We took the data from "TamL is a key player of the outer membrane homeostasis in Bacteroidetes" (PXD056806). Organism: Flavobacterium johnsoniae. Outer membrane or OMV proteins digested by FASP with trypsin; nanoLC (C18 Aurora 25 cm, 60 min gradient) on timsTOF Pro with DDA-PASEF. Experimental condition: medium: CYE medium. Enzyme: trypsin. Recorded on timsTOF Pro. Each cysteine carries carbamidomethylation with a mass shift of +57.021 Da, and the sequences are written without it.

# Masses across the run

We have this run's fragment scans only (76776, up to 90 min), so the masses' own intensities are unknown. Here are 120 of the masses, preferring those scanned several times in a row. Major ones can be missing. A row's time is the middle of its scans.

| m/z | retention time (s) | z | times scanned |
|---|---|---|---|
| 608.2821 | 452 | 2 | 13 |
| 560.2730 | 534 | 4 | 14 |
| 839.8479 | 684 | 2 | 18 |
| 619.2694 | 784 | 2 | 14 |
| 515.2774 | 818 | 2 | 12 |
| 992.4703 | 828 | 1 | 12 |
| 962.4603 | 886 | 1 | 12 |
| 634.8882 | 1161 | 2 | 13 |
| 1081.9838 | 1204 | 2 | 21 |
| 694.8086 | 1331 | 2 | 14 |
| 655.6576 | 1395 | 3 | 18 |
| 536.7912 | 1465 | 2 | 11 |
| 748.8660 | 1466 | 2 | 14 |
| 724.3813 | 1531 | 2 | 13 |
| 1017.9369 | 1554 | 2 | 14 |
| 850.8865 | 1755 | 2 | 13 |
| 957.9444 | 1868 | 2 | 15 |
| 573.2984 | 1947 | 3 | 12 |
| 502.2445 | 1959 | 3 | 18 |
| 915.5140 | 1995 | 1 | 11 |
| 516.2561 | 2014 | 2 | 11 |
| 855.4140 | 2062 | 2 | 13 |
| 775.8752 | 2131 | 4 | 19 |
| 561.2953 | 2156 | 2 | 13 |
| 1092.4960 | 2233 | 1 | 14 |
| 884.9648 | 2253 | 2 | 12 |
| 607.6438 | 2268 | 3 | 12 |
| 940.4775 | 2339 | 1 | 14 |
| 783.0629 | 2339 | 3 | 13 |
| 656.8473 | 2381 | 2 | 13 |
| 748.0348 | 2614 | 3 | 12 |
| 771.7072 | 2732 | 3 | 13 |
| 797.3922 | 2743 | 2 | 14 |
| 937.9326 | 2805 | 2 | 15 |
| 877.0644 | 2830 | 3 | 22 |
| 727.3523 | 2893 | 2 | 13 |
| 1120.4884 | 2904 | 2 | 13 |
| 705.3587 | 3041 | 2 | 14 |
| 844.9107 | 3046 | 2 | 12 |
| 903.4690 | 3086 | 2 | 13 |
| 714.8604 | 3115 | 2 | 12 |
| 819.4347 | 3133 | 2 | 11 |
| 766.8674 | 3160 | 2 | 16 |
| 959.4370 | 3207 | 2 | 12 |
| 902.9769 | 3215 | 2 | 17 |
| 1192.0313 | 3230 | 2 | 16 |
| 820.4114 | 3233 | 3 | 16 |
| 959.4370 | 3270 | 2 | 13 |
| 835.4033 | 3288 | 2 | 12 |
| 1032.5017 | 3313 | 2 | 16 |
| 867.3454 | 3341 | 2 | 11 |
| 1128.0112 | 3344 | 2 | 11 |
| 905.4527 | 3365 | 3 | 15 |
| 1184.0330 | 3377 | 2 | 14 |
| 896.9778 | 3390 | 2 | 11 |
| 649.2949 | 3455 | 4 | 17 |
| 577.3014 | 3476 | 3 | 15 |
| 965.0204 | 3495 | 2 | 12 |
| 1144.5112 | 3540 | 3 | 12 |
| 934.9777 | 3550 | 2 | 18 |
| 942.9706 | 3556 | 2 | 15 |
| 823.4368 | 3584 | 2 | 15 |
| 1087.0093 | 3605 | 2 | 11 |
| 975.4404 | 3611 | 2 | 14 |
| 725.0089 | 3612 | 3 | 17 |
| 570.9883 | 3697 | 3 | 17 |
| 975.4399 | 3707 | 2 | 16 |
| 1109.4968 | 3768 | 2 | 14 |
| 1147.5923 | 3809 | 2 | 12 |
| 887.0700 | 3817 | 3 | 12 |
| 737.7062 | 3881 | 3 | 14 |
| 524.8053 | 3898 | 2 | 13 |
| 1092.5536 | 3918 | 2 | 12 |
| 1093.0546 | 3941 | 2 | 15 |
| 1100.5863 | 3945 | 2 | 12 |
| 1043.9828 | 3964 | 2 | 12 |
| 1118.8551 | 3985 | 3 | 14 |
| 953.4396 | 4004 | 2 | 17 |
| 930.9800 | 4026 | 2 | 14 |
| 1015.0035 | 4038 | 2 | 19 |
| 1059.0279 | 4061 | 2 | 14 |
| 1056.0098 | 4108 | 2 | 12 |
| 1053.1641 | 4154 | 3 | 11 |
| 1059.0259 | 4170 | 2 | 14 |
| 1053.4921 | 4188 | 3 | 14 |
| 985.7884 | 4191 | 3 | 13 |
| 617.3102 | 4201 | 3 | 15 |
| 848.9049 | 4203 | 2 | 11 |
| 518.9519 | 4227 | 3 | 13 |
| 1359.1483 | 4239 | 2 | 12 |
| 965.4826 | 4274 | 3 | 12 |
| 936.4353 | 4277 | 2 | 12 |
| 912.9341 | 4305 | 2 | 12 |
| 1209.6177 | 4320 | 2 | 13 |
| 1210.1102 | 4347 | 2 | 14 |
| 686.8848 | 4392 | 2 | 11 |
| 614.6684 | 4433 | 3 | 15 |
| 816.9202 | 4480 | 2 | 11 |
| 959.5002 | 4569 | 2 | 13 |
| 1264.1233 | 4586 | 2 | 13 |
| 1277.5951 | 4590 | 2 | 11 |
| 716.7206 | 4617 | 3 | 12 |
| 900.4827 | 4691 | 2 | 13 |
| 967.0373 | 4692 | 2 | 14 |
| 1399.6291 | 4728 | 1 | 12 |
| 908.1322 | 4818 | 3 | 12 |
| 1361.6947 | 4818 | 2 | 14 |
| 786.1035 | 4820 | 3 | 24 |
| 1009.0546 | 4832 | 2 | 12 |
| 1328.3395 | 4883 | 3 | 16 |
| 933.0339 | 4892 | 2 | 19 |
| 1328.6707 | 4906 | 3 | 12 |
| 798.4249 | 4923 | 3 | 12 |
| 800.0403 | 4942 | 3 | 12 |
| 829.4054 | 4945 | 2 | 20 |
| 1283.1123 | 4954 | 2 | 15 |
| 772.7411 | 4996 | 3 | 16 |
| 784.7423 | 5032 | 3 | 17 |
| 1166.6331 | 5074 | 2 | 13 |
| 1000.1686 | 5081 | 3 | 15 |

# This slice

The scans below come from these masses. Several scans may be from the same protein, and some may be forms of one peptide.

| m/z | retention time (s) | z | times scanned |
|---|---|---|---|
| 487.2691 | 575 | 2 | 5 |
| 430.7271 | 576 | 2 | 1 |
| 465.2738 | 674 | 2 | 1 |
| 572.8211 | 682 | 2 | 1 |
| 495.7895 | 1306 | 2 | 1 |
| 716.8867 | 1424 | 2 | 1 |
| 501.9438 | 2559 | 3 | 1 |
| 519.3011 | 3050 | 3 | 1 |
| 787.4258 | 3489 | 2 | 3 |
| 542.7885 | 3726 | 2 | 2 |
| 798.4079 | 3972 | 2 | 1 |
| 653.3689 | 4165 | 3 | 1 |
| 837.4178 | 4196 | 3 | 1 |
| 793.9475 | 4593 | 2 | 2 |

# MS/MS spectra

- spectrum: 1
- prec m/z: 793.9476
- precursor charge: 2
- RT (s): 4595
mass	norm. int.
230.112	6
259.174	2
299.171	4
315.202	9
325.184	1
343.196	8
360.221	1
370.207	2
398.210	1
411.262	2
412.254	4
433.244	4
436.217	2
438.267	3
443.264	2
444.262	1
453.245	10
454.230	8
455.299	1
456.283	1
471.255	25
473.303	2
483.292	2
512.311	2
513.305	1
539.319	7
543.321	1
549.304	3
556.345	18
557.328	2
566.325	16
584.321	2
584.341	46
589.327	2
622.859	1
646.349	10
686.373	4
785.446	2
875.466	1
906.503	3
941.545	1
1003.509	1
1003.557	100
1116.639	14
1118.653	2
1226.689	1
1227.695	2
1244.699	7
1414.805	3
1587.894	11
First choice: TAGLQIPLFGGVNTAK
Confidence: 0.99
Peak identities: 230.112: b3+ | 299.171: GLQ internal | 315.202: a4+ | 325.184: b4-H2O+ | 343.196: b4+ | 370.207: AGLQ internal | 412.254: GLQI internal | 433.244: y4+ | 443.264: a5+ | 453.245: b5-H2O+ | 454.230: b5-NH3+ | 471.255: b5+ | 556.345: a6+ | 566.325: b6-H2O+ | 584.341: b6+ | 589.327: y6+ | 622.859: y12++ | 646.349: y7+ | 785.446: parent-NH3++ | 906.503: y9+ | 941.545: b9+ | 1003.557: y10+ | 1116.639: y11+ | 1226.689: y12-H2O+ | 1227.695: y12-H2O+ iso1 | 1244.699: y12+ | 1414.805: y14+

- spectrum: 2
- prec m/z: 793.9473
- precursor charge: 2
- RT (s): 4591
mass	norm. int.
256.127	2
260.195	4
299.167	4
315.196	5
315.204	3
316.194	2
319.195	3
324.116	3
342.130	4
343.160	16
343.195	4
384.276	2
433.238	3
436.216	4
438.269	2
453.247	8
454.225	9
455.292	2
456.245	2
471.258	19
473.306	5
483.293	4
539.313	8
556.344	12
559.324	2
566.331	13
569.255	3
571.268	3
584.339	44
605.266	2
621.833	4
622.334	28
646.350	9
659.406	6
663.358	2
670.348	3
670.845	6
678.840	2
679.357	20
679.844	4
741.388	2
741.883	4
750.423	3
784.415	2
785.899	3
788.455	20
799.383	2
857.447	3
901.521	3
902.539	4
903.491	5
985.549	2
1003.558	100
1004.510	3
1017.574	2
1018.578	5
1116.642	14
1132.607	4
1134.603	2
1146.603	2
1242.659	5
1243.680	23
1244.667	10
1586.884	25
Same precursor as scan 1 and at about the same time. The peaks in common include that scan's b4+, b5+, b6+, y4+, y7+, y10+ and y11+.
First choice: TAGLQIPLFGGVNTAK
Confidence: 0.90
Peak identities: 315.204: a4+ | 319.195: y3+ | 343.195: b4+ | 433.238: y4+ | 453.247: b5-H2O+ | 454.225: b5-NH3+ | 471.258: b5+ | 556.344: a6+ | 566.331: b6-H2O+ | 584.339: b6+ | 646.350: y7+ | 985.549: y10-H2O+ | 1003.558: y10+ | 1116.642: y11+ | 1586.884: parent+

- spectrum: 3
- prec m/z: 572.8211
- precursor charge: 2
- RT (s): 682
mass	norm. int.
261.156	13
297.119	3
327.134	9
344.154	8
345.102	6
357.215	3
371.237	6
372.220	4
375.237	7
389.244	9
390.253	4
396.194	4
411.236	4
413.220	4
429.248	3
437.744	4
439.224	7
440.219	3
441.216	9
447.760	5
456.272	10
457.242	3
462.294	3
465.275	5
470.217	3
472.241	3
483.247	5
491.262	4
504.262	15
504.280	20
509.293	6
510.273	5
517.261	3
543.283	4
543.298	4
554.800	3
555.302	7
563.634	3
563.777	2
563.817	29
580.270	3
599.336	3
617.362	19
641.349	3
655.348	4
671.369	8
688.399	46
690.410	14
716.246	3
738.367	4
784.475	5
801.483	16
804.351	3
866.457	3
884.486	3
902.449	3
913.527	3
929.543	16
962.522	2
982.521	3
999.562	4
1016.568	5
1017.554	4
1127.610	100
First choice: QSQLALDKNK
Confidence: 0.99
Peak identities: 261.156: y2+ | 327.134: b3-NH3+ | 344.154: b3+ | 357.215: LDK internal | 372.220: y3-NH3+ | 389.244: y3+ | 429.248: a4+ | 439.224: b4-H2O+ | 440.219: b4-NH3+ | 456.272: y8-H2O++ | 457.242: b4+ | 465.275: y8++ | 491.262: b9-NH3++ | 504.280: y4+ | 510.273: b5-H2O+ | 563.817: parent-H2O++ | 617.362: y5+ | 671.369: y6-NH3+ | 688.399: y6+ | 738.367: b7-H2O+ | 801.483: y7+ | 884.486: b8+ | 929.543: y8+ | 999.562: y9-NH3+ | 1016.568: y9+

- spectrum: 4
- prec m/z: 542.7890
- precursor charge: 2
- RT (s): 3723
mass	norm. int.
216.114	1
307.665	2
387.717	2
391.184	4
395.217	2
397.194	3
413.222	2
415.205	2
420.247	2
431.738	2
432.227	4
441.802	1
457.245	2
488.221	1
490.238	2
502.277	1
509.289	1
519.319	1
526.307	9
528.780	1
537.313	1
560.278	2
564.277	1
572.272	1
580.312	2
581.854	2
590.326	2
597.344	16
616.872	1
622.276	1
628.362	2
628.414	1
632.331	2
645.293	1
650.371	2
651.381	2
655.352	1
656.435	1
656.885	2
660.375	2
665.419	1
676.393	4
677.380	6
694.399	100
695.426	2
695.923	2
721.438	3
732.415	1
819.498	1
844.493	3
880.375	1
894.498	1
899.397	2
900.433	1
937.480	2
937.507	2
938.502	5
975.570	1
First choice: unknown

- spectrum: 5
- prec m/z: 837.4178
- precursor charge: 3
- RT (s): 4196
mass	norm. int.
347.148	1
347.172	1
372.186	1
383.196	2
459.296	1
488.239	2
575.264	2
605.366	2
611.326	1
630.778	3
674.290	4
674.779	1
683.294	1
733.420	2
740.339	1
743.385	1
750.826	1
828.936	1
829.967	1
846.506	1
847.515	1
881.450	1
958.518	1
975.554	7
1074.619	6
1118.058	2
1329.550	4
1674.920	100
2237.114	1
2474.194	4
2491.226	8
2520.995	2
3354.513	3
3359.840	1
First choice: QFAEATHSYNQSAVELQFPTIK as its M+1 isotope
Confidence: 0.45
Runners-up: QFAEATHSYN[Deamidated]QSAVELQFPTIK [0.20]; QFAEATHSYNQ[Deamidated]SAVELQFPTIK [0.20]; anything else [0.15]
Peak identities under the best match: 347.172: b3+ | 605.366: y5+ | 630.778: b11-NH3++ | 674.290: b12-NH3++ | 733.420: y6+ | 846.506: y7+ | 847.515: y7+ iso1 | 958.518: y8-NH3+ | 975.554: y8+ | 1074.619: y9+

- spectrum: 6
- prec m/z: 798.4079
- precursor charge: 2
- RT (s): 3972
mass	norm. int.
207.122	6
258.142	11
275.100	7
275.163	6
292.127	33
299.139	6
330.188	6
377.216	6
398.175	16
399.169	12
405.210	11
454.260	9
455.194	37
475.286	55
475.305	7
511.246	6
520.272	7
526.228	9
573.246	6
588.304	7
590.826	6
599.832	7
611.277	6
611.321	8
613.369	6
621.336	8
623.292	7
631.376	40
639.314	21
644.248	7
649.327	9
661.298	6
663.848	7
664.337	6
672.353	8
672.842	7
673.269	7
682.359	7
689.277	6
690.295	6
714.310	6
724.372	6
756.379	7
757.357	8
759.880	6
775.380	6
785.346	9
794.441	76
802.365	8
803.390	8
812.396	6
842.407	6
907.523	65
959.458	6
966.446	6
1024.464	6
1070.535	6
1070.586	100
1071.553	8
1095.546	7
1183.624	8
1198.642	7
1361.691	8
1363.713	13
First choice: AYYQYLYGVSIQK
Confidence: 0.99
Peak identities: 258.142: y2-NH3+ | 292.127: YQ internal | 398.175: b3+ | 405.210: QYL internal | 454.260: y8++ | 455.194: YYQ internal | 475.286: y4+ | 526.228: b4+ | 590.826: y10-H2O++ | 599.832: y10++ | 613.369: y6-H2O+ | 631.376: y6+ | 672.353: y11-H2O++ | 672.842: y11-NH3++ | 785.346: b6-NH3+ | 794.441: y7+ | 802.365: b6+ | 907.523: y8+ | 1070.586: y9+ | 1198.642: y10+ | 1361.691: y11+

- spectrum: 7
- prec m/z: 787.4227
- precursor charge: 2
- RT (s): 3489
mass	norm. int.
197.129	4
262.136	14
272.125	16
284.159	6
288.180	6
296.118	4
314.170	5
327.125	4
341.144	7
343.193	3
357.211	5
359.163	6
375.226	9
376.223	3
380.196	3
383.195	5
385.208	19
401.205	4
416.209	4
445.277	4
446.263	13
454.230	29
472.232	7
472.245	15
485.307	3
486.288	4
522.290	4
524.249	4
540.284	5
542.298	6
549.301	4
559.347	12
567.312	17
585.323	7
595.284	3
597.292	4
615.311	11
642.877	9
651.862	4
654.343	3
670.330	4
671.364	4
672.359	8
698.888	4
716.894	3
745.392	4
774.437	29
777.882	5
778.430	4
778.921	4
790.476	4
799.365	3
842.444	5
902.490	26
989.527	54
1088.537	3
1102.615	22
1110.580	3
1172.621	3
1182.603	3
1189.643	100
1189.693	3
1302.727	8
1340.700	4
First choice: AAEISISQSQLALDK
Confidence: 0.99
Peak identities: 262.136: y2+ | 272.125: b3+ | 314.170: AEI internal | 357.211: y3-H2O+ | 375.226: y3+ | 385.208: b4+ | 401.205: AEIS internal | 446.263: y4+ | 454.230: b5-H2O+ | 472.245: b5+ | 559.347: y5+ | 567.312: b6-H2O+ | 585.323: b6+ | 651.862: y12++ | 654.343: b7-H2O+ | 672.359: b7+ | 774.437: y7+ | 778.430: parent-H2O++ | 778.921: parent-NH3++ | 902.490: y8+ | 989.527: y9+ | 1102.615: y10+ | 1110.580: b11-H2O+ | 1172.621: y11-NH3+ | 1182.603: b12-NH3+ | 1189.643: y11+ | 1302.727: y12+

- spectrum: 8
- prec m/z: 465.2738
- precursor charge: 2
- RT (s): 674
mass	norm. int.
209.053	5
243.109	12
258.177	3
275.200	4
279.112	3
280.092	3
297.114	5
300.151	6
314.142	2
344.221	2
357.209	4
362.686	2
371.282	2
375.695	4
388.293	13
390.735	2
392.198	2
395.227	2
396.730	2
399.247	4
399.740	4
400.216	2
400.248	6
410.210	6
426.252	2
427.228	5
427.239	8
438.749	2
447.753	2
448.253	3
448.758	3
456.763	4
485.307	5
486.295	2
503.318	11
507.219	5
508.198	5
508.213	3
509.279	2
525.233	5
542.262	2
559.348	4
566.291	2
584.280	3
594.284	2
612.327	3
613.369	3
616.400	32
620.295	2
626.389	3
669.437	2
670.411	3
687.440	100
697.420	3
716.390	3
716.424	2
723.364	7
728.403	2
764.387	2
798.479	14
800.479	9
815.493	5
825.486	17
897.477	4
First choice: NQAIDIKK
Confidence: 0.99
Peak identities: 243.109: b2+ | 258.177: y2-NH3+ | 297.114: b3-NH3+ | 314.142: b3+ | 344.221: y6++ | 388.293: y3+ | 399.247: y7-H2O++ | 399.740: y7-NH3++ | 410.210: b4-NH3+ | 427.228: b4+ | 456.763: parent-NH3++ | 485.307: y4-H2O+ | 486.295: y4-NH3+ | 503.318: y4+ | 525.233: b5-NH3+ | 542.262: b5+ | 616.400: y5+ | 669.437: y6-H2O+ | 670.411: y6-NH3+ | 687.440: y6+ | 798.479: y7-NH3+ | 815.493: y7+

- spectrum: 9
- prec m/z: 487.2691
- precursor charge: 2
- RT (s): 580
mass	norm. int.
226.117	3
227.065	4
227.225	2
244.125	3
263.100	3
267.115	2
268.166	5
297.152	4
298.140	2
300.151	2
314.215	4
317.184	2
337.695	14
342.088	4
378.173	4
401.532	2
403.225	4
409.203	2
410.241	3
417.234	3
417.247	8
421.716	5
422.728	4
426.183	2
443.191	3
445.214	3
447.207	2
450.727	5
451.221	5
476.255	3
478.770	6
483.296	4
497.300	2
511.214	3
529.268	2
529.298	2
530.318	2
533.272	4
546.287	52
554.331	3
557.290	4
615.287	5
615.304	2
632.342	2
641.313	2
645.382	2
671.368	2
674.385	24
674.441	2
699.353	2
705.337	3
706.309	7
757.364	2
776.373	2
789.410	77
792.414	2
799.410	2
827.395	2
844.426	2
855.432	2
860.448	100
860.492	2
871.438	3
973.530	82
First choice: IADKEIER
Confidence: 0.99
Peak identities: 300.151: b3+ | 337.695: y5++ | 410.241: b4-H2O+ | 417.247: y3+ | 421.716: y7-H2O++ | 529.268: y4-NH3+ | 529.298: a5+ | 546.287: y4+ | 557.290: b5+ | 674.385: y5+ | 789.410: y6+ | 799.410: b7+ | 860.448: y7+ | 973.530: parent+

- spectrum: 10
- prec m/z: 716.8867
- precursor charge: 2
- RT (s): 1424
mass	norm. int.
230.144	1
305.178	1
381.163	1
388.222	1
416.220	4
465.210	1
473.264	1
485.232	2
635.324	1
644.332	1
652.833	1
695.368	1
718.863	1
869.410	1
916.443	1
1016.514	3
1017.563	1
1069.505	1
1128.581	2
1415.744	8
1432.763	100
First choice: KTGESGNIEVISAK
Confidence: 0.85
Runners-up: anything else [0.15]
Peak identities: 305.178: y3+ | 416.220: b4+ | 485.232: b5-H2O+ | 635.324: b13-NH3++ | 644.332: y13-NH3++ | 652.833: y13++ | 916.443: b9+ | 1017.563: y10+ | 1128.581: b11+ | 1432.763: parent+

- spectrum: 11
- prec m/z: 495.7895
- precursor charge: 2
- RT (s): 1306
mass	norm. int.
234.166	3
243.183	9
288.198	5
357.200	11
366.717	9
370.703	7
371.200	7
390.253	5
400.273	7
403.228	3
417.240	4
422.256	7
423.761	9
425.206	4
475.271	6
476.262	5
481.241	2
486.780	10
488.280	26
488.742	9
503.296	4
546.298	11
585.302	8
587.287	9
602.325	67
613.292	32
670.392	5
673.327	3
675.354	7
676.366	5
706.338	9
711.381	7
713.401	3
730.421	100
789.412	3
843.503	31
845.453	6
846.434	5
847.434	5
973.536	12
First choice: FLKNAELR
Confidence: 0.99
Peak identities: 288.198: y2+ | 357.200: y6-NH3++ | 417.240: y3+ | 422.256: y7++ | 486.780: parent-H2O++ | 488.280: y4+ | 503.296: b4+ | 585.302: y5-NH3+ | 602.325: y5+ | 713.401: y6-NH3+ | 730.421: y6+ | 843.503: y7+

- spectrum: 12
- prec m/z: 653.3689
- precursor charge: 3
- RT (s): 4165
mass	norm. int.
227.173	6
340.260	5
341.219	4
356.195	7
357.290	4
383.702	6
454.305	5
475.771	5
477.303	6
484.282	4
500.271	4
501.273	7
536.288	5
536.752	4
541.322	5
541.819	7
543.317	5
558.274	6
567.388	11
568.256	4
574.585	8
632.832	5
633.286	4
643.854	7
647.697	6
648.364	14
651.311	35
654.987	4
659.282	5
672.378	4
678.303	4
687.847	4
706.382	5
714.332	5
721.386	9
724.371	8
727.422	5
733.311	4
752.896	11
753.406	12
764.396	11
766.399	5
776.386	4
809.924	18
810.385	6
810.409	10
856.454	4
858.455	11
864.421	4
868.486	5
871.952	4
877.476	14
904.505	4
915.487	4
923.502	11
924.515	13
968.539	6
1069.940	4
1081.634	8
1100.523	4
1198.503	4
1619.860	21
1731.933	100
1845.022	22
First choice: IILNLQKEELLN[Deamidated]NFQK
Confidence: 0.90
Peak identities: 227.173: b2+ | 340.260: b3+ | 341.219: ILN internal | 356.195: NLQ internal | 454.305: b4+ | 500.271: KEEL internal | 536.288: y4+ | 541.322: b9++ | 567.388: b5+ | 647.697: parent-NH3+++ | 651.311: y5+ | 687.847: y11-NH3++ | 752.896: y12++ | 764.396: y6+ | 809.924: y13++ | 877.476: y7+ | 1081.634: b9+ | 1731.933: y14+ | 1845.022: y15+

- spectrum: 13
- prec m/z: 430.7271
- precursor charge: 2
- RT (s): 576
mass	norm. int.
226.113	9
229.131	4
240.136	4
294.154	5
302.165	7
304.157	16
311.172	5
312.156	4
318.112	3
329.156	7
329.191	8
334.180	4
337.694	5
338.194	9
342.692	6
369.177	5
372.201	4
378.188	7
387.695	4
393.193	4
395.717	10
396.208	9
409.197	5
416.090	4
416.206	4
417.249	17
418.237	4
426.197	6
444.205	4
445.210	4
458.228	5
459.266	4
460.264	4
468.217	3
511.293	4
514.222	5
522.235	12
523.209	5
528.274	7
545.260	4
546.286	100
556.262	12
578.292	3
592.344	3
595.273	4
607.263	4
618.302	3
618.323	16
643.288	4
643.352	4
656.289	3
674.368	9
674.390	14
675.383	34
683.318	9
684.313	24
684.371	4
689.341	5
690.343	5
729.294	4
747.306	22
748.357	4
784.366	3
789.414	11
Relative to scan 9, the neutral mass is about 113.08 Da lighter. Recurring here: that scan's y3+, y4+, y5+, y5++ and y6+. Moved by the same mass: that scan's b5+ to 444.205 (b4+ here).
First choice: ADKEIER
Confidence: 0.98
Peak identities: 304.157: y2+ | 337.694: y5++ | 417.249: y3+ | 426.197: b4-H2O+ | 444.205: b4+ | 528.274: y4-H2O+ | 546.286: y4+ | 674.390: y5+ | 789.414: y6+

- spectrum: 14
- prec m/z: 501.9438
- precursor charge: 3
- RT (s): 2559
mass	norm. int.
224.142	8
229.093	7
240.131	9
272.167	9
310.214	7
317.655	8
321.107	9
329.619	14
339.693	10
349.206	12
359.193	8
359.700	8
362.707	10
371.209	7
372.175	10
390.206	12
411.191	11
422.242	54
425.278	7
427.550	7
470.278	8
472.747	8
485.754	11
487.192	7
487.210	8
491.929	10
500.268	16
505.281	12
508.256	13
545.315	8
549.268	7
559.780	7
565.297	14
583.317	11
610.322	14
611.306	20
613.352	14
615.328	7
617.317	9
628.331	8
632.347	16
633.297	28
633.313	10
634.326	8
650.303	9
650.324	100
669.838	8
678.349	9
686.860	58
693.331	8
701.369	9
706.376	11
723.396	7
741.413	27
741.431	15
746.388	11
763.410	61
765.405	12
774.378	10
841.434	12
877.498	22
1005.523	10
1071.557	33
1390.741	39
First choice: LQKEELLNNFQK
Confidence: 0.99
Peak identities: 224.142: b2-H2O+ | 229.093: NN internal | 371.209: b6++ | 372.175: EEL internal | 422.242: y3+ | 500.268: KEEL internal | 610.322: b5-H2O+ | 611.306: b5-NH3+ | 615.328: b10++ | 628.331: b5+ | 633.297: y5-NH3+ | 650.324: y5+ | 686.860: y11-H2O++ | 723.396: b6-H2O+ | 741.413: b6+ | 746.388: y6-NH3+ | 763.410: y6+ | 1005.523: y8+ | 1390.741: y11+

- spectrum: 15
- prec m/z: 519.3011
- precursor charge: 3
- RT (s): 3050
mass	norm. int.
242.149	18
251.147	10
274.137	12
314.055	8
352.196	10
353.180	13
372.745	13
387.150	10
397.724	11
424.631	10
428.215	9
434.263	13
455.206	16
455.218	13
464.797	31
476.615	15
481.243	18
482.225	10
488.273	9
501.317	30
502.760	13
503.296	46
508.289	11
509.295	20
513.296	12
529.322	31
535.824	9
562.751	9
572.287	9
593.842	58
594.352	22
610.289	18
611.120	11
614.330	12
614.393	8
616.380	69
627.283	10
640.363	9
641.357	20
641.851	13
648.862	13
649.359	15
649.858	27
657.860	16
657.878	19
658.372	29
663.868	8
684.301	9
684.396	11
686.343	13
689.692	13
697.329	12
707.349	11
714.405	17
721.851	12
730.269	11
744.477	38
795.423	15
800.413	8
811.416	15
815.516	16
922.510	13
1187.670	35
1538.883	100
First choice: QLQEELAKLAEKR
Confidence: 0.99
Peak identities: 242.149: b2+ | 352.196: b3-H2O+ | 353.180: b3-NH3+ | 372.745: y6++ | 387.150: QEE internal | 464.797: y8++ | 476.615: y12+++ | 481.243: b4-H2O+ | 482.225: b4-NH3+ | 503.296: y4+ | 513.296: parent-H2O+++ | 529.322: y9++ | 593.842: y10++ | 610.289: b5-H2O+ | 616.380: y5+ | 648.862: y11-H2O++ | 649.359: y11-NH3++ | 657.878: y11++ | 714.405: y12++ | 744.477: y6+ | 815.516: y7+ | 922.510: b8-H2O+

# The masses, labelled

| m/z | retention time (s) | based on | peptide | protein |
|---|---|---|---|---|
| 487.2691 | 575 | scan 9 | IADKEIER | Outer membrane protein TolC (A0A1M5MND3) |
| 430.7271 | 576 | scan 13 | ADKEIER | Outer membrane protein TolC (A0A1M5MND3) |
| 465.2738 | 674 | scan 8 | NQAIDIKK | Outer membrane protein TolC (A0A1M5MND3) |
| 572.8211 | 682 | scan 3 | QSQLALDKNK | Outer membrane protein TolC (A0A1M5MND3) |
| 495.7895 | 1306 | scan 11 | FLKNAELR | Outer membrane protein TolC (A0A1M5MND3) |
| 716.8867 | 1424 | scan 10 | KTGESGNIEVISAK | Outer membrane protein TolC (A0A1M5MND3) |
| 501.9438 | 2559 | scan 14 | LQKEELLNNFQK | Outer membrane protein TolC (A0A1M5MND3) |
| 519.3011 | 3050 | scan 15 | QLQEELAKLAEKR | Outer membrane protein TolC (A0A1M5MND3) |
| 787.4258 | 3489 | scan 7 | AAEISISQSQLALDK | Outer membrane protein TolC (A0A1M5MND3) |
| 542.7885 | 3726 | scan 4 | unlabelled | - |
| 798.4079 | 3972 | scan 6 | AYYQYLYGVSIQK | Outer membrane protein TolC (A0A1M5MND3) |
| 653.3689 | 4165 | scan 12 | IILNLQKEELLN[Deamidated]NFQK | Outer membrane protein TolC (A0A1M5MND3) |
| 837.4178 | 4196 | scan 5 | QFAEATHSYNQSAVELQFPTIK as its M+1 isotope (modification uncertain) | Outer membrane protein TolC (A0A1M5MND3) |
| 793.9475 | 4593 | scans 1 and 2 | TAGLQIPLFGGVNTAK | Outer membrane protein TolC (A0A1M5MND3) |

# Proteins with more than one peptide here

- Scans 1, 2, 3, 5, 6, 7, 8, 9, 10, 11, 12, 13, 14 and 15: 13 peptides of Outer membrane protein TolC (SAMN05444388_104238, A0A1M5MND3). These scans cover residues 57-64, 113-125, 140-152, 164-171, 173-186, 289-304, 307-339 and 381-410 of its 412 residues.